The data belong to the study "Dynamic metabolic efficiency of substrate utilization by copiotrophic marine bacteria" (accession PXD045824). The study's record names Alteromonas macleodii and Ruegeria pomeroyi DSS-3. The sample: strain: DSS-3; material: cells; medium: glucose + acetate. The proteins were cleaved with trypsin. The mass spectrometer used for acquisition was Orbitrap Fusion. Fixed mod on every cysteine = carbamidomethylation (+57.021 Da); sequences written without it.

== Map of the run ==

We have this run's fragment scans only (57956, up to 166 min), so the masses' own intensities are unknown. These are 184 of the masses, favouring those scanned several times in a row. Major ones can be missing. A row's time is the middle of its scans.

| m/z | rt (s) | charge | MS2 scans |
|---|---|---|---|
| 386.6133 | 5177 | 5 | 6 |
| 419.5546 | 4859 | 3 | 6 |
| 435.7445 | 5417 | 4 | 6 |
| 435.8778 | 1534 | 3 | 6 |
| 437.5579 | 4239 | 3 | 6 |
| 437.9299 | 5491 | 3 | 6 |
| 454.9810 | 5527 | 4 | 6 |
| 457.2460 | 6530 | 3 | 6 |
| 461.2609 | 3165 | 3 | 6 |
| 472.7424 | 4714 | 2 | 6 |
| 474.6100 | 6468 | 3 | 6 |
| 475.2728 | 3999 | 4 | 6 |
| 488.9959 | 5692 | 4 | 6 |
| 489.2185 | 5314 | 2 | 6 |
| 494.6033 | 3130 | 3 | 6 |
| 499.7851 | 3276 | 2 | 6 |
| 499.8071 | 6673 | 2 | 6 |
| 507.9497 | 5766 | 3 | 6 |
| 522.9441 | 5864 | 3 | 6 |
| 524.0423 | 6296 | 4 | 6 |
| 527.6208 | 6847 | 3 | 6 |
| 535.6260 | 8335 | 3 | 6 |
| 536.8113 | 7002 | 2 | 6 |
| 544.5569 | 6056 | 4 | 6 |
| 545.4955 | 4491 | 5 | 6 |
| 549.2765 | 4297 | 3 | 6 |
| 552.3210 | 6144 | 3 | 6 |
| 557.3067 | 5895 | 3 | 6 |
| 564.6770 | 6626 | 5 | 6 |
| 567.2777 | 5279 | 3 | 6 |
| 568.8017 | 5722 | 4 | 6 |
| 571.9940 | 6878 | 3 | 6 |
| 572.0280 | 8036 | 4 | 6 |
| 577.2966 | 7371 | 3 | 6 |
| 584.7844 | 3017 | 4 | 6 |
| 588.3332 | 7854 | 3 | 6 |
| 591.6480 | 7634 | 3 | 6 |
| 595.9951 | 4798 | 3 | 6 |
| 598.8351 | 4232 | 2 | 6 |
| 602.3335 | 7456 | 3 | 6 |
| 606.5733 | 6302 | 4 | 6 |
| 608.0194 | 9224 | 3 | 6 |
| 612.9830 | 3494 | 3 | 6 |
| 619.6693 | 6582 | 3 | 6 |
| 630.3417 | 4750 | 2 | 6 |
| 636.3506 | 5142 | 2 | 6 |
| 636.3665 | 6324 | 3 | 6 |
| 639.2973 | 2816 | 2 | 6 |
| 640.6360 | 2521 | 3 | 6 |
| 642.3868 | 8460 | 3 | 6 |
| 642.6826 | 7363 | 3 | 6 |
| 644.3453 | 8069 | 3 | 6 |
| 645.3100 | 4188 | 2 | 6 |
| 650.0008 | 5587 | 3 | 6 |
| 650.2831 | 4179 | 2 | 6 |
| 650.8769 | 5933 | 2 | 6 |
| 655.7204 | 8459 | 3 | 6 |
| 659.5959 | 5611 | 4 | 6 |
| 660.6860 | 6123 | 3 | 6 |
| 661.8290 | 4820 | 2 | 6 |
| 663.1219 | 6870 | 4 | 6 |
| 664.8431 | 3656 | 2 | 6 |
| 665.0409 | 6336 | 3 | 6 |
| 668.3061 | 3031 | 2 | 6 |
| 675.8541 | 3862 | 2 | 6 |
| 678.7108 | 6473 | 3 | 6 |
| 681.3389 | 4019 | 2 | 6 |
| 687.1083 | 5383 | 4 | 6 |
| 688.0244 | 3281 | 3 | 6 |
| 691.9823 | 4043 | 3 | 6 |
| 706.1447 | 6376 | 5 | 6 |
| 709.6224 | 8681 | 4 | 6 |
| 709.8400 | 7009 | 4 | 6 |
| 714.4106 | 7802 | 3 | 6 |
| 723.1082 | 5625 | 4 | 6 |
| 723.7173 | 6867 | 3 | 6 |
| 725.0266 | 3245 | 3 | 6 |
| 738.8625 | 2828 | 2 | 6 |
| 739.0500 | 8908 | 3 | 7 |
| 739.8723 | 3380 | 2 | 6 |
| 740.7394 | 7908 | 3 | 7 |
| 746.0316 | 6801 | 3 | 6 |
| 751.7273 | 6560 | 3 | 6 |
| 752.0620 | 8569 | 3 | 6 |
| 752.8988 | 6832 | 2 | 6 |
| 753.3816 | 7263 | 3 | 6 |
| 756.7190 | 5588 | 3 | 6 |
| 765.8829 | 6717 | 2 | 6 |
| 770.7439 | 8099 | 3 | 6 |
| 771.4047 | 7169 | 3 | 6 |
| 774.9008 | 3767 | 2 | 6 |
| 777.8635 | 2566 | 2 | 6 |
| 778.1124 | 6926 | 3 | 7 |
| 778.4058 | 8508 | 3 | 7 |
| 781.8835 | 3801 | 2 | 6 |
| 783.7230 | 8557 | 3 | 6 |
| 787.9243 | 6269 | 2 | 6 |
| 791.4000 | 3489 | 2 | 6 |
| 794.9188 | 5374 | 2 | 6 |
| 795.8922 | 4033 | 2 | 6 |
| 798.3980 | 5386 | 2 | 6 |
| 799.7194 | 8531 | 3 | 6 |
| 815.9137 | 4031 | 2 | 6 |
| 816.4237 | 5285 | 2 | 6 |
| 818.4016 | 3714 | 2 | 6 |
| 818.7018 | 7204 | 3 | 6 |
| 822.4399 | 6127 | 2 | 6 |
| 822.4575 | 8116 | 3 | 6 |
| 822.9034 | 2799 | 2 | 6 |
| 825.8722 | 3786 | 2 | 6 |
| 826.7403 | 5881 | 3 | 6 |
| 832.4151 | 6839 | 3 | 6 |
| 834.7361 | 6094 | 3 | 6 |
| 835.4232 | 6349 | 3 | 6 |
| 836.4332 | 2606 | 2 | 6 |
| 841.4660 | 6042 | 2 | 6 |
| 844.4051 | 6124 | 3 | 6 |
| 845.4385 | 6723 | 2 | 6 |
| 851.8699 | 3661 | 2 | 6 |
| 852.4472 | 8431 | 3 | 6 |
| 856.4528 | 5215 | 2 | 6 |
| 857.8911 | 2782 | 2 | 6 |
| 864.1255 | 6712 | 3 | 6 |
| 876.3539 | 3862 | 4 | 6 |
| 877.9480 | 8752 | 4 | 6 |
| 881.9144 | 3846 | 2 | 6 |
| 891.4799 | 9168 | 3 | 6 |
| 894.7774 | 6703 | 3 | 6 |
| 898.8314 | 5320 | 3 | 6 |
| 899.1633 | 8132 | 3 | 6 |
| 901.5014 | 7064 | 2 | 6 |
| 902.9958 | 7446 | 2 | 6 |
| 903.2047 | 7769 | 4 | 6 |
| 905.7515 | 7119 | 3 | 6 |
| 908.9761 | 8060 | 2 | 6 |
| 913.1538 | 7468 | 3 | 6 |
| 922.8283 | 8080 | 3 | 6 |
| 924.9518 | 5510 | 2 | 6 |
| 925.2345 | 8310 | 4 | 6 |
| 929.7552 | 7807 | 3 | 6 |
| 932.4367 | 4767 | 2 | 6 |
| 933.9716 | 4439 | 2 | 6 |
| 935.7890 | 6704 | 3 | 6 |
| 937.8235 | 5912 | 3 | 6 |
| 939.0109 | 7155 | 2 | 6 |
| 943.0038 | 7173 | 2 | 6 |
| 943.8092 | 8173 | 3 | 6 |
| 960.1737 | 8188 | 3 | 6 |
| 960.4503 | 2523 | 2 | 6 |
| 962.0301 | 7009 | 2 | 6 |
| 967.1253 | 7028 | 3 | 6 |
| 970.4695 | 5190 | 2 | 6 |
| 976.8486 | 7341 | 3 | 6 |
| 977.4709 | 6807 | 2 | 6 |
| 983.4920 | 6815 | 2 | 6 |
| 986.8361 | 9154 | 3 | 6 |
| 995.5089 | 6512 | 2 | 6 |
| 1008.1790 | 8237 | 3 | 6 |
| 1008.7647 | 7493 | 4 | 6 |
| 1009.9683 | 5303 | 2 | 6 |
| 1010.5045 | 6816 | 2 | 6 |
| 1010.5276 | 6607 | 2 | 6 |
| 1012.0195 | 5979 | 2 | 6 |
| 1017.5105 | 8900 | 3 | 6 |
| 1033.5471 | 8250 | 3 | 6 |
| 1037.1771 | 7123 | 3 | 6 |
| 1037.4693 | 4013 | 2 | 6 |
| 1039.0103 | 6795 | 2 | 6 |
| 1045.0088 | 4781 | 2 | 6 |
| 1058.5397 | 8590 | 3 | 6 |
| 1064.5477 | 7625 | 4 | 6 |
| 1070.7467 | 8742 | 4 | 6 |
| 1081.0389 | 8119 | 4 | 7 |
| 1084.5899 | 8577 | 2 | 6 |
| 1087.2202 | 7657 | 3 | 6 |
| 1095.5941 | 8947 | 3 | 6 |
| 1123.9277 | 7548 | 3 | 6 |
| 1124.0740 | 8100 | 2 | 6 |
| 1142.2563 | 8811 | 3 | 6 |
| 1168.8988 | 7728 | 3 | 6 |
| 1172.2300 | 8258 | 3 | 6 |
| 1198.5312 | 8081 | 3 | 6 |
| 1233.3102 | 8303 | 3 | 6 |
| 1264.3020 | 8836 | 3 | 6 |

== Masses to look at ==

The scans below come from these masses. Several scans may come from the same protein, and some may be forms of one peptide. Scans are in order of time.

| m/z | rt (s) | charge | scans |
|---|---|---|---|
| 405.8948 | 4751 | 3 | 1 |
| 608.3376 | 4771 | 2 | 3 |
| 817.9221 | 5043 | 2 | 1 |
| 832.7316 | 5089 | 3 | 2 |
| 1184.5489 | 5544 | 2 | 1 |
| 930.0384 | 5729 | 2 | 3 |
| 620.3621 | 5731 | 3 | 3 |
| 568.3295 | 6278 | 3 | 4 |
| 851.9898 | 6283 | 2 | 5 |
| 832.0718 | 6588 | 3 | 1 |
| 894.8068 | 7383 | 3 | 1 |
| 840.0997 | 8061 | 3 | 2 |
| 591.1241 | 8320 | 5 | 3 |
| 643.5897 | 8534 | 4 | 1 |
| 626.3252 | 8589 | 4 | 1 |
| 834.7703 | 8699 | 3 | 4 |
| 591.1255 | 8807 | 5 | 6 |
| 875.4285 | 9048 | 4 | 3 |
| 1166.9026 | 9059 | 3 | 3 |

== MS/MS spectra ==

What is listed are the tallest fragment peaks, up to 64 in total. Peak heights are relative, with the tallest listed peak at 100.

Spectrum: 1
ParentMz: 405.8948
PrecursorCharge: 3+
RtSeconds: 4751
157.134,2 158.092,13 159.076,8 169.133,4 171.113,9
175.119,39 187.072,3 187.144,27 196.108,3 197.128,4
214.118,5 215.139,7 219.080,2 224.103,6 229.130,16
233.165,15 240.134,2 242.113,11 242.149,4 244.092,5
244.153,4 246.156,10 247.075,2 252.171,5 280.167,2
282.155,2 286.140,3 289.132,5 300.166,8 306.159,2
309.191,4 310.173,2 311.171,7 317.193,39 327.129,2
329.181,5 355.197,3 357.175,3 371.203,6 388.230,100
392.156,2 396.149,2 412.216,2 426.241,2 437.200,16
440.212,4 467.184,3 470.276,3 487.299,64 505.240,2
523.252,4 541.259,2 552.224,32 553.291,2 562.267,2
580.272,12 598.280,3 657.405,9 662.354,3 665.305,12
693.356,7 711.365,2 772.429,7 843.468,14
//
Candidates:
  GTTIADGIVAAAR (99%)
Explained peaks: 175.12 (y1+); 246.16 (y2+); 317.19 (y3+); 388.23 (y4+); 487.30 (y5+); 244.15 (y5++); 657.41 (y7+); 772.43 (y8+); 843.47 (y9+); 159.08 (b2+); 158.09 (y1-NH3+); 229.13 (y2-NH3+); 300.17 (y3-NH3+); 371.20 (y4-NH3+); 470.28 (y5-NH3+); 242.11 (b3-H2O+); 355.20 (b4-H2O+); 541.26 (b6-H2O+); 598.28 (b7-H2O+); 711.37 (b8-H2O+); 171.11 (internal GI); 187.07 (internal AD); 187.14 (internal TI-CO); 197.13 (internal TI-H2O); 214.12 (internal AAA); 215.14 (internal TI); 242.15 (internal VAA); 244.09 (internal ADG); 286.14 (internal DGI); 357.18 (internal IADG)

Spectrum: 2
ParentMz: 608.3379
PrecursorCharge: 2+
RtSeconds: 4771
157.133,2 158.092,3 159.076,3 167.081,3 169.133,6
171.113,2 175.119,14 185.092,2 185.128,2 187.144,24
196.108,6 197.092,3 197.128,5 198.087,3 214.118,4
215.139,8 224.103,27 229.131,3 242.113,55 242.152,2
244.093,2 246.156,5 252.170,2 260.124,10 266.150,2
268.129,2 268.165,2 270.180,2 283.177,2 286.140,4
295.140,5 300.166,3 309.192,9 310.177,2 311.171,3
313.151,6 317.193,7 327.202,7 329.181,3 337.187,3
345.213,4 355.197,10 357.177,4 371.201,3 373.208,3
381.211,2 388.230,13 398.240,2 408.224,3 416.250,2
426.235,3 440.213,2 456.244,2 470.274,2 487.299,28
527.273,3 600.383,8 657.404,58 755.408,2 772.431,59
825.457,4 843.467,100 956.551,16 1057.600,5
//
The same neutral mass as scan 1, at another charge and at about the same time. The peaks in common include scan 1's y1+, y2+, y3+, y4+, y5+, y7+, y8+ and y9+.
Candidates:
  GTTIADGIVAAAR (99%)
Explained peaks: 175.12 (y1+); 246.16 (y2+); 317.19 (y3+); 388.23 (y4+); 487.30 (y5+); 600.38 (y6+); 657.40 (y7+); 772.43 (y8+); 843.47 (y9+); 956.55 (y10+); 1057.60 (y11+); 159.08 (b2+); 260.12 (b3+); 373.21 (b4+); 158.09 (y1-NH3+); 229.13 (y2-NH3+); 300.17 (y3-NH3+); 371.20 (y4-NH3+); 470.27 (y5-NH3+); 755.41 (y8-NH3+); 825.46 (y9-H2O+); 242.11 (b3-H2O+); 355.20 (b4-H2O+); 426.24 (b5-H2O+); 345.21 (a4+); 157.13 (internal IA-CO); 171.11 (internal GI); 185.13 (internal IA); 187.14 (internal TI-CO); 197.13 (internal TI-H2O); 214.12 (internal AAA); 215.14 (internal TI); 242.15 (internal VAA); 244.09 (internal ADG); 270.18 (internal GIV); 286.14 (internal DGI); 357.18 (internal IADG)

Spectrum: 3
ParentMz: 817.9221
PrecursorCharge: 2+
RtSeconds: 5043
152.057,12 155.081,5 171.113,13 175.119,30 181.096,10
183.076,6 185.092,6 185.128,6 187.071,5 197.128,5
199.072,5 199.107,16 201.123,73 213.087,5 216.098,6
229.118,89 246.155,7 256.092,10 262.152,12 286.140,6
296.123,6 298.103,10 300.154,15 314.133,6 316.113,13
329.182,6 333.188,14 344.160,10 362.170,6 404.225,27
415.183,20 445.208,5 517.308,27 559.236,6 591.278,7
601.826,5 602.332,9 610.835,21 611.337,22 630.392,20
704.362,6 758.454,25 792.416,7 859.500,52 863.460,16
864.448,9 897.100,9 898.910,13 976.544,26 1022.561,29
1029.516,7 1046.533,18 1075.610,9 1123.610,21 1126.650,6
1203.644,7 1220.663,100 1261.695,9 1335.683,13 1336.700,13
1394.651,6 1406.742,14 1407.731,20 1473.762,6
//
Candidates:
  VEADPTYTQIIAASR (99%)
Explained peaks: 175.12 (y1+); 262.15 (y2+); 333.19 (y3+); 404.23 (y4+); 517.31 (y5+); 630.39 (y6+); 758.45 (y7+); 859.50 (y8+); 1022.56 (y9+); 1123.61 (y10+); 1220.66 (y11+); 610.84 (y11++); 1335.68 (y12+); 229.12 (b2+); 300.15 (b3+); 415.18 (b4+); 1203.64 (y11-NH3+); 601.83 (y11-H2O++); 201.12 (a2+); 171.11 (internal PT-CO); 181.10 (internal PT-H2O); 185.09 (internal DP-CO); 185.13 (internal IA); 187.07 (internal AD); 199.11 (internal PT); 213.09 (internal DP); 296.12 (internal DPT-H2O); 298.10 (internal EAD-H2O); 314.13 (internal DPT); 316.11 (internal EAD); 344.16 (internal PTY-H2O); 362.17 (internal PTY); 591.28 (internal PTYTQ); 704.36 (internal PTYTQI); 611.34 (y11++ 13C)

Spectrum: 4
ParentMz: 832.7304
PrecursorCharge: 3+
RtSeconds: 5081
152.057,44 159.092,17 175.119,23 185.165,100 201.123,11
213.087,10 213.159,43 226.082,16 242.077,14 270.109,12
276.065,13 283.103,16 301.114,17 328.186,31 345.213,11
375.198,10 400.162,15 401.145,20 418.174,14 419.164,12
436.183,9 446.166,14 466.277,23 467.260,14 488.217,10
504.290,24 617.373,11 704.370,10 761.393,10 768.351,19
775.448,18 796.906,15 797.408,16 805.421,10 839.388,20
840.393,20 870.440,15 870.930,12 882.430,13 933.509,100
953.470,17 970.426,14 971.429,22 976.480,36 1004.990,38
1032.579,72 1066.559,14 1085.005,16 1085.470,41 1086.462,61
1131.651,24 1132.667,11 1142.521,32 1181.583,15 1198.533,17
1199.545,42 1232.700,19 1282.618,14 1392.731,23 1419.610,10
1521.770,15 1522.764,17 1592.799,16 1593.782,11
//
Candidates:
  VLDCGPDFAECTVVTGGTISNRK (99%)
Explained peaks: 504.29 (y4+); 617.37 (y5+); 775.45 (y7+); 933.51 (y9+); 467.26 (y9++); 1032.58 (y10+); 1131.65 (y11+); 1232.70 (y12+); 1392.73 (y13+); 1521.77 (y14+); 761.39 (y14++); 1592.80 (y15+); 796.91 (y15++); 870.44 (y16++); 976.48 (y18++); 1004.99 (y19++); 1085.01 (y20++); 1142.52 (y21++); 213.16 (b2+); 328.19 (b3+); 488.22 (b4+); 1086.46 (b10-H2O+); 185.17 (a2+); 201.12 (internal TV); 213.09 (internal PD); 270.11 (internal GPD); 276.07 (internal DC); 797.41 (y15++ 13C); 1522.76 (y14+ 13C)
Further peaks fit a co-eluting peptide: ENGYIDMATYEAER (2+), giving 175.12 (y1+); 301.11 (b3+); 375.20 (y3+); 768.35 (y6+); 839.39 (y7+); 970.43 (y8+); 1198.53 (y10+)

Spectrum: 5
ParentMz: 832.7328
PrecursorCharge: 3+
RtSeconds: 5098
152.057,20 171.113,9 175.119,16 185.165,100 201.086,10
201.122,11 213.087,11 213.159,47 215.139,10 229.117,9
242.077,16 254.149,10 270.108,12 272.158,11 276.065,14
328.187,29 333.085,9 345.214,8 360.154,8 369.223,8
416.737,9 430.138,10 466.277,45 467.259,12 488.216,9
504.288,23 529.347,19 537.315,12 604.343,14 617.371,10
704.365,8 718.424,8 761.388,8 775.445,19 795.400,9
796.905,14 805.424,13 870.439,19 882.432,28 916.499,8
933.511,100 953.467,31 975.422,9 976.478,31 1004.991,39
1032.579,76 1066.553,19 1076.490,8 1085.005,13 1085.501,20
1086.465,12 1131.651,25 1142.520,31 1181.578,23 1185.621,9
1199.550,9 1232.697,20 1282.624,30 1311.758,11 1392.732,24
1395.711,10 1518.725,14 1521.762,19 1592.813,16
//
The same precursor as scan 4 and at about the same time. Recurring here: that scan's y14++, y15+, y15++, y16++, y18++, y19++, y20++ and y21++.
Candidates:
  VLDCGPDFAECTVVTGGTISNRK (99%)
Explained peaks: 504.29 (y4+); 617.37 (y5+); 718.42 (y6+); 775.45 (y7+); 416.74 (y8++); 933.51 (y9+); 467.26 (y9++); 1032.58 (y10+); 1131.65 (y11+); 1232.70 (y12+); 1392.73 (y13+); 1521.76 (y14+); 761.39 (y14++); 1592.81 (y15+); 796.91 (y15++); 870.44 (y16++); 976.48 (y18++); 1004.99 (y19++); 1085.01 (y20++); 1142.52 (y21++); 213.16 (b2+); 328.19 (b3+); 488.22 (b4+); 975.42 (b9+); 1076.49 (y20-NH3++); 1086.47 (b10-H2O+); 185.17 (a2+); 201.09 (internal AE); 201.12 (internal TV); 213.09 (internal PD); 215.14 (internal TI); 229.12 (internal LD); 254.15 (internal GTI-H2O); 270.11 (internal GPD); 272.16 (internal GTI); 276.07 (internal DC); 333.09 (internal DCG); 360.15 (internal PDF); 430.14 (internal DCGP); 1085.50 (y20++ 13C)

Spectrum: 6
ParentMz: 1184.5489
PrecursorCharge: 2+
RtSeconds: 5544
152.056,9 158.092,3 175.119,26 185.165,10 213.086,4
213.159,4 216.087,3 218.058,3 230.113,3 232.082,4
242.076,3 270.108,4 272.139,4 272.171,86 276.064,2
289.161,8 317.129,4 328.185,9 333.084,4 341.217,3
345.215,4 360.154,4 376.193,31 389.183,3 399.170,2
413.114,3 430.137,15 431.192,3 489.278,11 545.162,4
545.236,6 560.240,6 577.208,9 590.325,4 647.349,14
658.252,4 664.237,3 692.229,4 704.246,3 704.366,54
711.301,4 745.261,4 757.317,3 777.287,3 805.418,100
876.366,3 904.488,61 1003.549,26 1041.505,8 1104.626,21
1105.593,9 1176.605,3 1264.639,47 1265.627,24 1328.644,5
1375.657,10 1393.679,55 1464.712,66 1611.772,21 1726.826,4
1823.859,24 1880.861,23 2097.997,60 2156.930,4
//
Compared with scan 4, the neutral mass is about 128.09 Da lighter. Shared peaks include that scan's b2+ and b3+. Shifted by that mass: scan 4's y5+ to 489.28 (y4+ here), y7+ to 647.35 (y6+ here), y9+ to 805.42 (y8+ here), y10+ to 904.49 (y9+ here), y11+ to 1003.55 (y10+ here).
Candidates:
  VLDCGPDFAECTVVTGGTISNR (99%)
Explained peaks: 175.12 (y1+); 289.16 (y2+); 376.19 (y3+); 489.28 (y4+); 590.33 (y5+); 647.35 (y6+); 704.37 (y7+); 805.42 (y8+); 904.49 (y9+); 1003.55 (y10+); 1264.64 (y12+); 1393.68 (y13+); 1464.71 (y14+); 1611.77 (y15+); 1726.83 (y16+); 1823.86 (y17+); 1880.86 (y18+); 213.16 (b2+); 328.19 (b3+); 545.24 (b5+); 757.32 (b7+); 158.09 (y1-NH3+); 272.14 (y2-NH3+); 1375.66 (y13-H2O+); 185.17 (a2+); 213.09 (internal PD); 218.06 (internal CG); 270.11 (internal GPD); 276.06 (internal DC); 333.08 (internal DCG); 360.15 (internal PDF); 430.14 (internal DCGP); 431.19 (internal PDFA)

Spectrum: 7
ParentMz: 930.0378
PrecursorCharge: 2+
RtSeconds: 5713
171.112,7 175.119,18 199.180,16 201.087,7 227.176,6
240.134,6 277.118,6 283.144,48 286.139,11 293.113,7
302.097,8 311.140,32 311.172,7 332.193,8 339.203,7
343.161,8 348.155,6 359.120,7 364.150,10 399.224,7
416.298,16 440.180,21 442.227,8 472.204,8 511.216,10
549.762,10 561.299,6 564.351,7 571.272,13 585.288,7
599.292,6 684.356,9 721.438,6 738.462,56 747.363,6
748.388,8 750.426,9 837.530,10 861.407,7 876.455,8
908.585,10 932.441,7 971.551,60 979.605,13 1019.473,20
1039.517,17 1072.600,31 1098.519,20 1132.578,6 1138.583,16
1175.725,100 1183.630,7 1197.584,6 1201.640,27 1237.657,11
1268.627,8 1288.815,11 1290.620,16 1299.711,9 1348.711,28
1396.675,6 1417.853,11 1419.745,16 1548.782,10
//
Candidates:
  GDLGVELPVAAVPPIQKR (98%)
Explained peaks: 175.12 (y1+); 738.46 (y6+); 837.53 (y7+); 979.61 (y9+); 1175.73 (y11+); 1288.82 (y12+); 1417.85 (y13+); 286.14 (b3+); 343.16 (b4+); 442.23 (b5+); 571.27 (b6+); 684.36 (b7+); 721.44 (y6-NH3+); 339.20 (internal PIQ); 399.22 (internal LGVE); 564.35 (internal PPIQK)
Further peaks fit a co-eluting peptide: FYEAFETPTELDLKR (2+), giving 311.14 (b2+); 416.30 (y3+); 440.18 (b3+); 511.22 (b4+); 971.55 (y8+); 1072.60 (y9+); 1201.64 (y10+); 1348.71 (y11+); 1419.75 (y12+); 1548.78 (y13+)

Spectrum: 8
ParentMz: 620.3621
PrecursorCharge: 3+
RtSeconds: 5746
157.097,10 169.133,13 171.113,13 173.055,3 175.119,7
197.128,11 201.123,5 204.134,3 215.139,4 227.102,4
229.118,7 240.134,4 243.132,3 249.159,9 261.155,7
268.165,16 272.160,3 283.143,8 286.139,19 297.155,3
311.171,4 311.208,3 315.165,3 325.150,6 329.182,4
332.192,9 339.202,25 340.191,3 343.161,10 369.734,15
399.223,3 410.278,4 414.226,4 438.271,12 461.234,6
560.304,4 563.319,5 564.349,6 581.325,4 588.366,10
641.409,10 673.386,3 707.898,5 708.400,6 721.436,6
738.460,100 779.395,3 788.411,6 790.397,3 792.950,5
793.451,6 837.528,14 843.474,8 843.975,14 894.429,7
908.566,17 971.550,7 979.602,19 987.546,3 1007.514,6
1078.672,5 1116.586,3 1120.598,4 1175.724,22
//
The same neutral mass as scan 7, at another charge. The peaks in common include scan 7's b3+, b4+, y1+, y6+, y7+, y9+ and y11+.
Candidates:
  GDLGVELPVAAVPPIQKR (99%)
Explained peaks: 175.12 (y1+); 641.41 (y5+); 738.46 (y6+); 369.73 (y6++); 837.53 (y7+); 908.57 (y8+); 979.60 (y9+); 1078.67 (y10+); 1175.72 (y11+); 588.37 (y11++); 173.06 (b2+); 286.14 (b3+); 343.16 (b4+); 721.44 (y6-NH3+); 325.15 (b4-H2O+); 315.17 (a4+); 157.10 (internal GV); 169.13 (internal PV-CO); 171.11 (internal LG); 197.13 (internal PV); 201.12 (internal DL-CO); 215.14 (internal EL-CO); 229.12 (internal DL); 243.13 (internal EL); 268.17 (internal PVA); 339.20 (internal PIQ); 399.22 (internal LGVE); 438.27 (internal PVAAV); 564.35 (internal PPIQK)

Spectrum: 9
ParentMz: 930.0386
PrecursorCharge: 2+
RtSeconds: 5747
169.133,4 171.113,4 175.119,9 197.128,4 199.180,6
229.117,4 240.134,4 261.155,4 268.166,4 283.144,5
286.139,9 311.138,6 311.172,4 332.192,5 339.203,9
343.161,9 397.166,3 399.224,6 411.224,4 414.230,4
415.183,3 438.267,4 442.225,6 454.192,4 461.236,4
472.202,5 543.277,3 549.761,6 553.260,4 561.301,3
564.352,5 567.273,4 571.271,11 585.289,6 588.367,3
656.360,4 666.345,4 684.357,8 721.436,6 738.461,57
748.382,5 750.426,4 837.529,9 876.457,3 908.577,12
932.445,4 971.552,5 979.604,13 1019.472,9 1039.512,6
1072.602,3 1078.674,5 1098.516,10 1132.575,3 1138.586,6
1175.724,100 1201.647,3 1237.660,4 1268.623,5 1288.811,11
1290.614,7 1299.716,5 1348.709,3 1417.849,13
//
Same precursor as scan 7. Recurring here: that scan's b7+, y1+, y6+, y7+, y9+, y11+, y12+ and y13+.
Candidates:
  GDLGVELPVAAVPPIQKR (99%)
Explained peaks: 175.12 (y1+); 738.46 (y6+); 837.53 (y7+); 979.60 (y9+); 1078.67 (y10+); 1175.72 (y11+); 588.37 (y11++); 1288.81 (y12+); 1417.85 (y13+); 286.14 (b3+); 343.16 (b4+); 442.23 (b5+); 571.27 (b6+); 684.36 (b7+); 721.44 (y6-NH3+); 553.26 (b6-H2O+); 666.35 (b7-H2O+); 543.28 (a6+); 656.36 (a7+); 169.13 (internal PV-CO); 171.11 (internal LG); 197.13 (internal PV); 229.12 (internal DL); 268.17 (internal PVA); 339.20 (internal PIQ); 399.22 (internal LGVE); 438.27 (internal PVAAV); 564.35 (internal PPIQK)
Further peaks fit a co-eluting peptide: AASRPVNDSAEVAQVGTISANGESEIGR (3+), giving 561.30 (y5+); 932.45 (y9+); 1019.47 (y10+); 1098.52 (b11+); 1268.62 (b13+)

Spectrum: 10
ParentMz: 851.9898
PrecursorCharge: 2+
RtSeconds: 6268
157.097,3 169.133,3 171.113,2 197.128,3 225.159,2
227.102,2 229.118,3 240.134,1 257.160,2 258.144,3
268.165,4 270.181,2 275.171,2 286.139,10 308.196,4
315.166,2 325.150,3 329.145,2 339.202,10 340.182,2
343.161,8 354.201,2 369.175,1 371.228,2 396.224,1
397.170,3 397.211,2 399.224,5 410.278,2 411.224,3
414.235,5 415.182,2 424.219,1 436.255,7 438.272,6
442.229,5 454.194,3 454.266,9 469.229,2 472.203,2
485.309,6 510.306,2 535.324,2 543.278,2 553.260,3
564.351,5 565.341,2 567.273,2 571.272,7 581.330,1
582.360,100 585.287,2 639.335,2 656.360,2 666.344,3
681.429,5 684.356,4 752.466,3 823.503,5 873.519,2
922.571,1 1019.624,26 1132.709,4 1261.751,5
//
Relative to scan 7, this peptide measures about 156.10 Da lighter. Recurring here: that scan's b3+, b4+, b5+, b6+ and b7+. Shifted by that mass: scan 7's y6+ to 582.36 (y5+ here), y7+ to 681.43 (y6+ here), y9+ to 823.50 (y8+ here), y11+ to 1019.62 (y10+ here), y12+ to 1132.71 (y11+ here).
Candidates:
  GDLGVELPVAAVPPIQK (99%)
Explained peaks: 275.17 (y2+); 485.31 (y4+); 582.36 (y5+); 681.43 (y6+); 752.47 (y7+); 823.50 (y8+); 922.57 (y9+); 1019.62 (y10+); 1132.71 (y11+); 1261.75 (y12+); 286.14 (b3+); 343.16 (b4+); 442.23 (b5+); 571.27 (b6+); 684.36 (b7+); 257.16 (y2-H2O+); 371.23 (y3-NH3+); 325.15 (b4-H2O+); 424.22 (b5-H2O+); 553.26 (b6-H2O+); 666.34 (b7-H2O+); 258.14 (a3+); 315.17 (a4+); 414.24 (a5+); 543.28 (a6+); 656.36 (a7+); 157.10 (internal GV); 169.13 (internal PV-CO); 171.11 (internal LG); 197.13 (internal PV); 229.12 (internal DL); 268.17 (internal PVA); 270.18 (internal LGV); 308.20 (internal PPI); 339.20 (internal PIQ); 399.22 (internal LGVE); 436.26 (internal PPIQ); 438.27 (internal PVAAV); 535.32 (internal PVAAVP)

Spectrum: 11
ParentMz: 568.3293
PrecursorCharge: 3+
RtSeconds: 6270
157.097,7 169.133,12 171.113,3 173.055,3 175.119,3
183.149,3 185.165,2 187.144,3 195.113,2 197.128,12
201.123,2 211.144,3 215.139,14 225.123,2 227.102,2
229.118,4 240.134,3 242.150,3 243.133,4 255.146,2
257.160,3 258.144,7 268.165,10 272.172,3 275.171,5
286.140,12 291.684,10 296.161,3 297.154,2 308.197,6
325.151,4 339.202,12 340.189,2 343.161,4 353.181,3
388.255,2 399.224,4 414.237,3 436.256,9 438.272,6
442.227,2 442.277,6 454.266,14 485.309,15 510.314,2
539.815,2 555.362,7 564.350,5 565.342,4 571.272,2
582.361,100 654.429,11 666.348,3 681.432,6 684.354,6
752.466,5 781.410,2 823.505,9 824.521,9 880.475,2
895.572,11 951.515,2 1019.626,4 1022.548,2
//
Same neutral mass as scan 10, at another charge and at about the same time. Shared peaks include scan 10's b7+, y2+, y4+, y5+, y6+, y7+, y8+ and y10+.
Candidates:
  GDLGVELPVAAVPPIQK (99%)
Explained peaks: 275.17 (y2+); 388.26 (y3+); 485.31 (y4+); 582.36 (y5+); 291.68 (y5++); 681.43 (y6+); 752.47 (y7+); 823.51 (y8+); 1019.63 (y10+); 510.31 (y10++); 173.06 (b2+); 286.14 (b3+); 343.16 (b4+); 442.23 (b5+); 571.27 (b6+); 684.35 (b7+); 781.41 (b8+); 880.48 (b9+); 951.52 (b10+); 1022.55 (b11+); 257.16 (y2-H2O+); 325.15 (b4-H2O+); 666.35 (b7-H2O+); 258.14 (a3+); 414.24 (a5+); 157.10 (internal GV); 169.13 (internal PV-CO); 171.11 (internal LG); 183.15 (internal LP-CO); 195.11 (internal PP); 197.13 (internal PV); 201.12 (internal DL-CO); 211.14 (internal LP); 215.14 (internal EL-CO); 225.12 (internal EL-H2O); 229.12 (internal DL); 242.15 (internal IQ); 243.13 (internal EL); 268.17 (internal PVA); 308.20 (internal PPI); 339.20 (internal PIQ); 340.19 (internal ELP); 399.22 (internal LGVE); 436.26 (internal PPIQ); 438.27 (internal PVAAV)

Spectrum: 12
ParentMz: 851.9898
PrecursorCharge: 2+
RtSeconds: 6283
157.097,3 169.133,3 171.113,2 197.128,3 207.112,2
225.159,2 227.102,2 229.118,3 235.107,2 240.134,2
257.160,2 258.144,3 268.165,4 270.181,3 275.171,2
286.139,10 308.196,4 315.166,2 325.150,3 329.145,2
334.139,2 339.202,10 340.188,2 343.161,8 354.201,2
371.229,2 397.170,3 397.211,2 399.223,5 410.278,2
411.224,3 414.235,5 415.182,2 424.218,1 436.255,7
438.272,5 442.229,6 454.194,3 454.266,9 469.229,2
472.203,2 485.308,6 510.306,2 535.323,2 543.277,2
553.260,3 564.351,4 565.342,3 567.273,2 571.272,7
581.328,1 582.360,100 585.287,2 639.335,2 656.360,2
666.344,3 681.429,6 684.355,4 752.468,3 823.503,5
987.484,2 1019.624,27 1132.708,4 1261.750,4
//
The same precursor as scan 10 and at about the same time. The peaks in common include that scan's y4+, y5+, y6+, y7+, y8+, y10+, y11+ and y12+.
Candidates:
  GDLGVELPVAAVPPIQK (99%)
Explained peaks: 275.17 (y2+); 485.31 (y4+); 582.36 (y5+); 681.43 (y6+); 752.47 (y7+); 823.50 (y8+); 1019.62 (y10+); 1132.71 (y11+); 1261.75 (y12+); 286.14 (b3+); 343.16 (b4+); 442.23 (b5+); 571.27 (b6+); 684.36 (b7+); 257.16 (y2-H2O+); 371.23 (y3-NH3+); 325.15 (b4-H2O+); 424.22 (b5-H2O+); 553.26 (b6-H2O+); 666.34 (b7-H2O+); 258.14 (a3+); 315.17 (a4+); 414.24 (a5+); 543.28 (a6+); 656.36 (a7+); 157.10 (internal GV); 169.13 (internal PV-CO); 171.11 (internal LG); 197.13 (internal PV); 229.12 (internal DL); 268.17 (internal PVA); 270.18 (internal LGV); 308.20 (internal PPI); 339.20 (internal PIQ); 340.19 (internal ELP); 399.22 (internal LGVE); 436.26 (internal PPIQ); 438.27 (internal PVAAV); 535.32 (internal PVAAVP)

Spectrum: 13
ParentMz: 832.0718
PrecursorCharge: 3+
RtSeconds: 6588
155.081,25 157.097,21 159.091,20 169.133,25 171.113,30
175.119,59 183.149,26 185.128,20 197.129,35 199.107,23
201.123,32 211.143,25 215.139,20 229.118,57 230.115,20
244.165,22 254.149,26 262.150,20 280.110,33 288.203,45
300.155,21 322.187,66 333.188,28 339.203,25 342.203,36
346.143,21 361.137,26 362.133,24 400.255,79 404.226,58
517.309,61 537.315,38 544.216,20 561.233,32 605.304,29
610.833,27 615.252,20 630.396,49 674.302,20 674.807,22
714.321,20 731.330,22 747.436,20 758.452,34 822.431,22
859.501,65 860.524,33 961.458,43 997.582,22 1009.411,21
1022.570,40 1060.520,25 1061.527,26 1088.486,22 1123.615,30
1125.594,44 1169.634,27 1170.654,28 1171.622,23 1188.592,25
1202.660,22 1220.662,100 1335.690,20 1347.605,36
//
Against scan 3, this peptide measures about 859.36 Da heavier. Shared peaks include that scan's y6+, y7+, y8+, y9+, y10+, y11+, y11++ and y12+. Moved by the same mass: that scan's b2+ to 1088.49 (b10+ here).
Candidates:
  TMDNVAVEVEADPTYTQIIAASR (99%)
Explained peaks: 175.12 (y1+); 262.15 (y2+); 333.19 (y3+); 404.23 (y4+); 517.31 (y5+); 630.40 (y6+); 758.45 (y7+); 859.50 (y8+); 1022.57 (y9+); 1123.62 (y10+); 1220.66 (y11+); 610.83 (y11++); 1335.69 (y12+); 561.23 (b5+); 731.33 (b7+); 1088.49 (b10+); 1202.66 (y11-H2O+); 615.25 (b6-NH3+); 714.32 (b7-NH3+); 230.12 (internal AAS); 300.16 (internal AVE)

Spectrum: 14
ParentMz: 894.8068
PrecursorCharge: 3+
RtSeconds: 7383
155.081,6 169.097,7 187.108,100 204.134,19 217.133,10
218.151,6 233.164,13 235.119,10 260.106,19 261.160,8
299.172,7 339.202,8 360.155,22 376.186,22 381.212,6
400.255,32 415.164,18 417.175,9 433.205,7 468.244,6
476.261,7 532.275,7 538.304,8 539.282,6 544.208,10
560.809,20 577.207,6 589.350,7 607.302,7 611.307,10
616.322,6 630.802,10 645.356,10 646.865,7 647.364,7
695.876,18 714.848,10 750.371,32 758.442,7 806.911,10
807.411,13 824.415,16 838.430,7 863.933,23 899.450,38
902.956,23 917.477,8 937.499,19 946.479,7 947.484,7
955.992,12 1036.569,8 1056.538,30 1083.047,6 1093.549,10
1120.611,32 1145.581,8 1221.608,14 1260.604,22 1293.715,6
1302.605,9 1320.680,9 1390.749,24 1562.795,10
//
Candidates:
  VCLPHPEIFQVLEPGAHLLVNDGK (99%)
Explained peaks: 204.13 (y2+); 433.21 (y4+); 532.28 (y5+); 645.36 (y6+); 758.44 (y7+); 1120.61 (y11+); 560.81 (y11++); 260.11 (b2+); 607.30 (b5+); 946.48 (b8+); 1093.55 (b9+); 1221.61 (b10+); 611.31 (b10++); 1320.68 (b11+); 1562.80 (b13+); 187.11 (y2-NH3+); 616.32 (y12-H2O++); 476.26 (internal PGAHL); 947.48 (b8+ 13C)
Further peaks fit a co-eluting peptide: VPLQEAEGIVCCGPFDPMADPAVNRPDFLYAK (4+), giving 218.15 (y2+); 381.21 (y3+); 824.42 (b8+); 937.50 (b9+); 1036.57 (b10+); 1390.75 (y12+)

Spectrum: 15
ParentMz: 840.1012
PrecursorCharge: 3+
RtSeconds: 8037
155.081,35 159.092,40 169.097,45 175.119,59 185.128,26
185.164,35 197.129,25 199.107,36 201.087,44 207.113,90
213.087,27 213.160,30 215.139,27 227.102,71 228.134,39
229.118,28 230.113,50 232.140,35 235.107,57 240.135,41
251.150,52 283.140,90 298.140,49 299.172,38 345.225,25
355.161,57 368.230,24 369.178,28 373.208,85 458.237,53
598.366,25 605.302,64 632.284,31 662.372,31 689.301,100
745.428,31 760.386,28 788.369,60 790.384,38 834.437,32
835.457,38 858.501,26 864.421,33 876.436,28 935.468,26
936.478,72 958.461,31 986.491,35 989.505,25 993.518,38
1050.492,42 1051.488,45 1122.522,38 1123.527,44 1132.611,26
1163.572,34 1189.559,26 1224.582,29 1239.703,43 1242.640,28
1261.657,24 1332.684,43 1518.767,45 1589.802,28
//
Candidates:
  IEKPAAVEAFDAILDASDGIM[Oxidation]VAR (90%)
Explained peaks: 175.12 (y1+); 345.23 (y3+); 662.37 (y6+); 864.42 (y8+); 935.47 (y9+); 1050.49 (y10+); 1163.57 (y11+); 1242.64 (b12+); 598.37 (y6-CH4SO+); 986.49 (y10-CH4SO+); 215.14 (a2+); 834.44 (p-NH3+++); 1051.49 (y10+ 13C)

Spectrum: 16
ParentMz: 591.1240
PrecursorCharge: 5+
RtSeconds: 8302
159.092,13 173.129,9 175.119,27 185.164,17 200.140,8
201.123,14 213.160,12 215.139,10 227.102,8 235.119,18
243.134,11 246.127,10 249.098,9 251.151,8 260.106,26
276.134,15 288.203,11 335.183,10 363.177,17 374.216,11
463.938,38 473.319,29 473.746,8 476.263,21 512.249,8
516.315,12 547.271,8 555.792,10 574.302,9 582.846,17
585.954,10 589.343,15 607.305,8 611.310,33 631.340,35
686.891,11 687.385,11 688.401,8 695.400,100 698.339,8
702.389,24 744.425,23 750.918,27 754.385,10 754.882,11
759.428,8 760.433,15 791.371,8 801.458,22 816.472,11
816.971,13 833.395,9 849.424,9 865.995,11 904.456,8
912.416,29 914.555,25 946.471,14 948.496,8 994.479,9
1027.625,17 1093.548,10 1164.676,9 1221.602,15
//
Compared with scan 14, the neutral mass is about 269.19 Da heavier. Shared peaks include that scan's b2+, b5+, b8+, b9+, b10+ and b10++. Shifted by that mass: that scan's y2+ to 473.32 (y4+ here), y4+ to 702.39 (y6+ here), y5+ to 801.46 (y7+ here), y6+ to 914.56 (y8+ here), y7+ to 1027.63 (y9+ here).
Candidates:
  VCLPHPEIFQVLEPGAHLLVNDGKIR (99%)
Explained peaks: 175.12 (y1+); 288.20 (y2+); 473.32 (y4+); 702.39 (y6+); 801.46 (y7+); 914.56 (y8+); 1027.63 (y9+); 1164.68 (y10+); 582.85 (y10++); 695.40 (y13++); 463.94 (y13+++); 816.47 (y15++); 866.00 (y16++); 260.11 (b2+); 607.31 (b5+); 833.40 (b7+); 946.47 (b8+); 473.75 (b8++); 1093.55 (b9+); 547.27 (b9++); 1221.60 (b10+); 611.31 (b10++); 200.14 (y3-NH3++); 686.89 (y13-NH3++); 750.92 (y14-H2O++); 185.16 (internal VL-CO); 213.16 (internal VL); 215.14 (internal EI-CO); 227.10 (internal PE); 235.12 (internal PH); 243.13 (internal EI); 251.15 (internal HL); 276.13 (internal FQ); 363.18 (internal PGAH); 476.26 (internal PGAHL); 589.34 (internal PGAHLL); 816.97 (y15++ 13C)

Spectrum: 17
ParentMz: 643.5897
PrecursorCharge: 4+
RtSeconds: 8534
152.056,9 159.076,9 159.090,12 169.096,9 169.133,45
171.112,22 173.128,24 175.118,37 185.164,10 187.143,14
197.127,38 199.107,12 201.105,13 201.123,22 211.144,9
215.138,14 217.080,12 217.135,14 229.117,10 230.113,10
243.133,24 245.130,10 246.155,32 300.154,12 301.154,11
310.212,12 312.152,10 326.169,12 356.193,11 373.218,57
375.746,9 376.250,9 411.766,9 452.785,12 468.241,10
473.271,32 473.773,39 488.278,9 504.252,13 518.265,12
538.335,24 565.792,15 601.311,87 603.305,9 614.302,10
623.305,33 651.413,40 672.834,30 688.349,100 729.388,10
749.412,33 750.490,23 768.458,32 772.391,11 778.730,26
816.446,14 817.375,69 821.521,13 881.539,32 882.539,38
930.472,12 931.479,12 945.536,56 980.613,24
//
Candidates:
  AAAKPVIVATQMLESMIESPMPTR (90%)
Explained peaks: 175.12 (y1+); 373.22 (y3+); 504.25 (y4+); 601.31 (y5+); 301.15 (y5++); 688.35 (y6+); 817.38 (y7+); 930.47 (y8+); 538.34 (b6+); 651.41 (b7+); 750.49 (b8+); 375.75 (b8++); 821.52 (b9+); 356.19 (y3-NH3+); 452.79 (b10-H2O++); 310.21 (internal PVI); 931.48 (y8+ 13C)
Further peaks fit a co-eluting peptide: KLAGLIGDLVPVEAAFALK (3+), giving 749.41 (y7+); 768.46 (b8+); 881.54 (b9+); 945.54 (y9+); 980.61 (b10+)

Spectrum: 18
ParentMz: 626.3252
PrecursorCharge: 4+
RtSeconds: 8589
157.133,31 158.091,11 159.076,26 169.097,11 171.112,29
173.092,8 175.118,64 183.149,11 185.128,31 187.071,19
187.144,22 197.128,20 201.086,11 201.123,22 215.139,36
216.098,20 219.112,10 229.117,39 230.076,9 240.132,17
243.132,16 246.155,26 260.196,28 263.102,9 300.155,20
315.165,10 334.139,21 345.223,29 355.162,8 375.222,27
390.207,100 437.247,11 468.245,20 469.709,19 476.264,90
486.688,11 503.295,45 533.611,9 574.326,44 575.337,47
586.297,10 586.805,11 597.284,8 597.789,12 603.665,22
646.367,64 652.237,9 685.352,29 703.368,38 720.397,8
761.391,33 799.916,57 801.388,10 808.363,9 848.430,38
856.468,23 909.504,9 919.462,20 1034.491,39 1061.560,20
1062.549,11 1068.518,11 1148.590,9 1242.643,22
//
Relative to scan 15, this peptide measures about 16.01 Da lighter. The peaks in common include scan 15's b12+, y1+ and y3+. Shifted by that mass: scan 15's y6+ to 646.37, y8+ to 848.43, y9+ to 919.46, y10+ to 1034.49.
Candidates:
  IEKPAAVEAFDAILDASDGIMVAR (99%)
Explained peaks: 175.12 (y1+); 246.16 (y2+); 345.22 (y3+); 476.26 (y4+); 646.37 (y6+); 761.39 (y7+); 848.43 (y8+); 919.46 (y9+); 1034.49 (y10+); 243.13 (b2+); 909.50 (b9+); 586.30 (b11++); 1242.64 (b12+); 158.09 (y1-NH3+); 215.14 (a2+); 240.13 (internal PAA); 300.16 (internal AVE); 334.14 (internal AFD); 468.25 (internal PAAVE)

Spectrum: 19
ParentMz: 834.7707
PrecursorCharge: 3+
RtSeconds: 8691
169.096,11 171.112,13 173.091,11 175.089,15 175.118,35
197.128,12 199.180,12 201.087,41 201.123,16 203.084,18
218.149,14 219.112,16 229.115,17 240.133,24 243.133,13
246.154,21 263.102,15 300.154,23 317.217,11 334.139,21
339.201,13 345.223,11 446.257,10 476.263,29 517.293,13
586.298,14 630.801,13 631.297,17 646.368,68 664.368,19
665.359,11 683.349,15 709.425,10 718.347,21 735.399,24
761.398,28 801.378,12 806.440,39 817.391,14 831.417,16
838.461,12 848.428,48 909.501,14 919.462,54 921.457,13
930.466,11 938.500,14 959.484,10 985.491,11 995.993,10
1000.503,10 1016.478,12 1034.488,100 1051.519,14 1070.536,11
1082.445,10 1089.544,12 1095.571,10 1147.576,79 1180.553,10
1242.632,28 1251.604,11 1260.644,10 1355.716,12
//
Same neutral mass as scan 18, in a different charge state, but 2 min later. Shared peaks include that scan's y2+, y3+, y4+, y6+, y7+, y8+, y9+ and y10+.
Candidates:
  IEKPAAVEAFDAILDASDGIMVAR (99%)
Explained peaks: 175.12 (y1+); 246.15 (y2+); 345.22 (y3+); 476.26 (y4+); 646.37 (y6+); 761.40 (y7+); 848.43 (y8+); 919.46 (y9+); 1034.49 (y10+); 1147.58 (y11+); 243.13 (b2+); 709.43 (b7+); 838.46 (b8+); 909.50 (b9+); 586.30 (b11++); 1242.63 (b12+); 1355.72 (b13+); 1016.48 (y10-H2O+); 1070.54 (b21-H2O++); 169.10 (internal PA); 171.11 (internal AV); 173.09 (internal EA-CO); 201.09 (internal EA); 201.12 (internal VE-CO); 219.11 (internal AF); 229.12 (internal VE); 240.13 (internal PAA); 263.10 (internal FD); 300.15 (internal AVE); 334.14 (internal AFD); 339.20 (internal PAAV)

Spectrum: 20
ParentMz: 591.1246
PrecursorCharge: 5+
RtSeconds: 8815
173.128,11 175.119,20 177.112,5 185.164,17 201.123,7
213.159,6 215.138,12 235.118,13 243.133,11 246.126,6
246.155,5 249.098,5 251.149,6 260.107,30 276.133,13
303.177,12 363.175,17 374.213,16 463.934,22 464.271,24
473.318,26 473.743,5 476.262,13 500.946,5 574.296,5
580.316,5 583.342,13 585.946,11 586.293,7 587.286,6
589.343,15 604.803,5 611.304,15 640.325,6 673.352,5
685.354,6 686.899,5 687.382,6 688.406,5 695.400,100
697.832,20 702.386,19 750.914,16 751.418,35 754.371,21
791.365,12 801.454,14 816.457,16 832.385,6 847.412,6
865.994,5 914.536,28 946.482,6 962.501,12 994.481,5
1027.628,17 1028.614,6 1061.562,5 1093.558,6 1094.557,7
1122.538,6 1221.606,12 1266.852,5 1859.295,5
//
Same precursor as scan 16, but 9 min later. Recurring here: that scan's y6+, y7+, y8+, y9+, y13++, y13+++, y15++ and y16++.
Candidates:
  VCLPHPEIFQVLEPGAHLLVNDGKIR (90%)
Explained peaks: 175.12 (y1+); 473.32 (y4+); 702.39 (y6+); 801.45 (y7+); 914.54 (y8+); 1027.63 (y9+); 695.40 (y13++); 463.93 (y13+++); 816.46 (y15++); 865.99 (y16++); 260.11 (b2+); 946.48 (b8+); 473.74 (b8++); 1093.56 (b9+); 1221.61 (b10+); 611.30 (b10++); 685.35 (y6-NH3+); 686.90 (y13-NH3++); 750.91 (y14-H2O++); 751.42 (y14-NH3++); 185.16 (internal VL-CO); 213.16 (internal VL); 215.14 (internal EI-CO); 235.12 (internal PH); 243.13 (internal EI); 251.15 (internal HL); 276.13 (internal FQ); 363.18 (internal PGAH); 476.26 (internal PGAHL); 574.30 (internal PHPEI); 589.34 (internal PGAHLL); 464.27 (y13+++ 13C); 1094.56 (b9+ 13C)

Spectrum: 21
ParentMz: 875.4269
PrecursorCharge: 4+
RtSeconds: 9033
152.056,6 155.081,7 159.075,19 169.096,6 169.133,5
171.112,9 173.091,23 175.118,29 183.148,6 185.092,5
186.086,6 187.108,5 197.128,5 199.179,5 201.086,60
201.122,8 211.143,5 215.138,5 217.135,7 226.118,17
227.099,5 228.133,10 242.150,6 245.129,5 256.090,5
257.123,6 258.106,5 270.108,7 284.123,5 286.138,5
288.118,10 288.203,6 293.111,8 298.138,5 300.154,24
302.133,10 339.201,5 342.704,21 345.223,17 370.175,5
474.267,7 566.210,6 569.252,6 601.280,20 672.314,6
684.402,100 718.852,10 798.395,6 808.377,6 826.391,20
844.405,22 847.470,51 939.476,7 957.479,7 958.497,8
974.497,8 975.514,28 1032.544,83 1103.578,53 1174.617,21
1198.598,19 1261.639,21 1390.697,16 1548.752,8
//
Candidates:
  AEVSDVATAIYEGTDAIMLSAESAAGQYPLEAVR (99%)
Explained peaks: 175.12 (y1+); 345.22 (y3+); 474.27 (y4+); 684.40 (y6+); 342.70 (y6++); 847.47 (y7+); 975.51 (y8+); 1032.54 (y9+); 1103.58 (y10+); 1174.62 (y11+); 1261.64 (y12+); 1390.70 (y13+); 1548.75 (y15+); 201.09 (b2+); 300.15 (b3+); 601.28 (b6+); 672.31 (b7+); 844.41 (b9+); 957.48 (b10+); 958.50 (y8-NH3+); 826.39 (b9-H2O+); 939.48 (b10-H2O+); 173.09 (a2+); 159.08 (internal GT); 169.10 (internal VS-H2O); 171.11 (internal VA); 183.15 (internal PL-CO); 186.09 (internal GQ); 187.11 (internal VS); 201.12 (internal LS); 211.14 (internal PL); 217.14 (internal IM-CO); 245.13 (internal IM); 257.12 (internal AGQ); 270.11 (internal EGT-H2O); 284.12 (internal VSD-H2O); 286.14 (internal DVA); 288.12 (internal EGT); 293.11 (internal YE); 302.13 (internal VSD)

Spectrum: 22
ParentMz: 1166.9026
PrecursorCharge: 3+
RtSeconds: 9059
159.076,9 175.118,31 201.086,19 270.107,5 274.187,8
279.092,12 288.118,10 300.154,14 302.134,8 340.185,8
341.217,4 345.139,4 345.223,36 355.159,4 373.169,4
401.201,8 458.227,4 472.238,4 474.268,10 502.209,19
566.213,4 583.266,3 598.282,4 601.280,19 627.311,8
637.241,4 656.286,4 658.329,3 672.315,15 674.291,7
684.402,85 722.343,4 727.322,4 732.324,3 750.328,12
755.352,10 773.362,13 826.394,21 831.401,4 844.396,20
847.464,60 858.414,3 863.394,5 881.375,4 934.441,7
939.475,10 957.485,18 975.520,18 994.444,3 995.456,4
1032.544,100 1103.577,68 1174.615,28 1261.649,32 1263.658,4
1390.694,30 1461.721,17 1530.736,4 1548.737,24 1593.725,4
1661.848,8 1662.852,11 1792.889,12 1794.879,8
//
The same neutral mass as scan 21, at another charge and at about the same time. Shared peaks include that scan's y6+, y7+, y8+, y9+, y10+, y11+, y12+ and y13+.
Candidates:
  AEVSDVATAIYEGTDAIMLSAESAAGQYPLEAVR (99%)
Explained peaks: 175.12 (y1+); 274.19 (y2+); 345.22 (y3+); 474.27 (y4+); 684.40 (y6+); 847.46 (y7+); 975.52 (y8+); 1032.54 (y9+); 1103.58 (y10+); 1174.62 (y11+); 1261.65 (y12+); 1390.69 (y13+); 1461.72 (y14+); 1661.85 (y16+); 1792.89 (y17+); 201.09 (b2+); 300.15 (b3+); 502.21 (b5+); 601.28 (b6+); 672.32 (b7+); 773.36 (b8+); 844.40 (b9+); 957.49 (b10+); 1593.73 (b16+); 1530.74 (y15-H2O+); 583.27 (b6-H2O+); 755.35 (b8-H2O+); 826.39 (b9-H2O+); 939.48 (b10-H2O+); 159.08 (internal GT); 270.11 (internal EGT-H2O); 288.12 (internal EGT); 302.13 (internal VSD); 340.19 (internal PLE); 345.14 (internal GTDA); 373.17 (internal SDVA); 401.20 (internal VSDV); 1662.85 (y16+ 13C)

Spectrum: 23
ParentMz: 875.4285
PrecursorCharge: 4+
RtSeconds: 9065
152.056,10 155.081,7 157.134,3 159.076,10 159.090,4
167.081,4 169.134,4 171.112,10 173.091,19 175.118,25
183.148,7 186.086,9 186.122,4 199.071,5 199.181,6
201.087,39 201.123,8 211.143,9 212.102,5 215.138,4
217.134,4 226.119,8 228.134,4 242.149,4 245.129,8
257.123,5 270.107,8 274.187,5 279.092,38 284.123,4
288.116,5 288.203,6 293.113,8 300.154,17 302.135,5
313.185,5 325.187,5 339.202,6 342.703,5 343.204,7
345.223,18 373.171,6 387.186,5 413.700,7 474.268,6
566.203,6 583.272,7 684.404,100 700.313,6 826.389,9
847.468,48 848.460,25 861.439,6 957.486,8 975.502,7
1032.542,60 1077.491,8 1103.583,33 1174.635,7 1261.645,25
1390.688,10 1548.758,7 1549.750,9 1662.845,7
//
Same neutral mass as scan 22, in a different charge state and at about the same time. The peaks in common include scan 22's y3+, y4+, y6+, y7+, y9+, y10+, y12+ and y13+.
Candidates:
  AEVSDVATAIYEGTDAIMLSAESAAGQYPLEAVR (90%)
Explained peaks: 175.12 (y1+); 274.19 (y2+); 345.22 (y3+); 474.27 (y4+); 684.40 (y6+); 342.70 (y6++); 847.47 (y7+); 1032.54 (y9+); 1103.58 (y10+); 1261.65 (y12+); 1390.69 (y13+); 1548.76 (y15+); 201.09 (b2+); 300.15 (b3+); 387.19 (b4+); 957.49 (b10+); 583.27 (b6-H2O+); 826.39 (b9-H2O+); 173.09 (a2+); 159.08 (internal GT); 171.11 (internal VA); 183.15 (internal PL-CO); 186.09 (internal GQ); 201.12 (internal LS); 211.14 (internal PL); 217.13 (internal IM-CO); 245.13 (internal IM); 257.12 (internal AGQ); 270.11 (internal EGT-H2O); 284.12 (internal VSD-H2O); 288.12 (internal EGT); 293.11 (internal YE); 302.14 (internal VSD); 373.17 (internal SDVA); 1549.75 (y15+ 13C)

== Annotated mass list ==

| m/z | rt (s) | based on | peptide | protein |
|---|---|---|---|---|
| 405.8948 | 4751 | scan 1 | GTTIADGIVAAAR | pyk |
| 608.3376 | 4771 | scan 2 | GTTIADGIVAAAR | pyk |
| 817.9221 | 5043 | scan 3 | VEADPTYTQIIAASR | pyk |
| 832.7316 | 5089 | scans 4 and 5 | VLDCGPDFAECTVVTGGTISNRK | pyk |
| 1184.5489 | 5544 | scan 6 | VLDCGPDFAECTVVTGGTISNR | pyk |
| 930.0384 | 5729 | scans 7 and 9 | GDLGVELPVAAVPPIQKR | pyk |
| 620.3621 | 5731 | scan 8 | GDLGVELPVAAVPPIQKR | pyk |
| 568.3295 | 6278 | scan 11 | GDLGVELPVAAVPPIQK | pyk |
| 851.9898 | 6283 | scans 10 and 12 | GDLGVELPVAAVPPIQK | pyk |
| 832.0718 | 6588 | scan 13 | TMDNVAVEVEADPTYTQIIAASR | pyk |
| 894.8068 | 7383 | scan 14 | VCLPHPEIFQVLEPGAHLLVNDGK | pyk |
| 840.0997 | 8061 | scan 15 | IEKPAAVEAFDAILDASDGIM[Oxidation]VAR | pyk |
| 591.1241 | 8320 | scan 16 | VCLPHPEIFQVLEPGAHLLVNDGKIR | pyk |
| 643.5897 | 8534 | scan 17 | AAAKPVIVATQMLESMIESPMPTR | pyk |
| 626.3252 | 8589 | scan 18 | IEKPAAVEAFDAILDASDGIMVAR | pyk |
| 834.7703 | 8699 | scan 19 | IEKPAAVEAFDAILDASDGIMVAR | pyk |
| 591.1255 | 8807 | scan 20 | VCLPHPEIFQVLEPGAHLLVNDGKIR | pyk |
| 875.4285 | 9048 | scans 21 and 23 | AEVSDVATAIYEGTDAIMLSAESAAGQYPLEAVR | pyk |
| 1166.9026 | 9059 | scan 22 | AEVSDVATAIYEGTDAIMLSAESAAGQYPLEAVR | pyk |

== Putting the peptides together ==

- Scans 1, 2, 3, 4, 5, 6, 7, 8, 9, 10, 11, 12, 13, 14, 15, 16, 17, 18, 19, 20, 21, 22 and 23: 12 peptides of Pyruvate kinase (pyk, Q5LMG3). These scans cover residues 107-132, 135-157, 218-259, 266-346 and 350-362 of its 481 residues.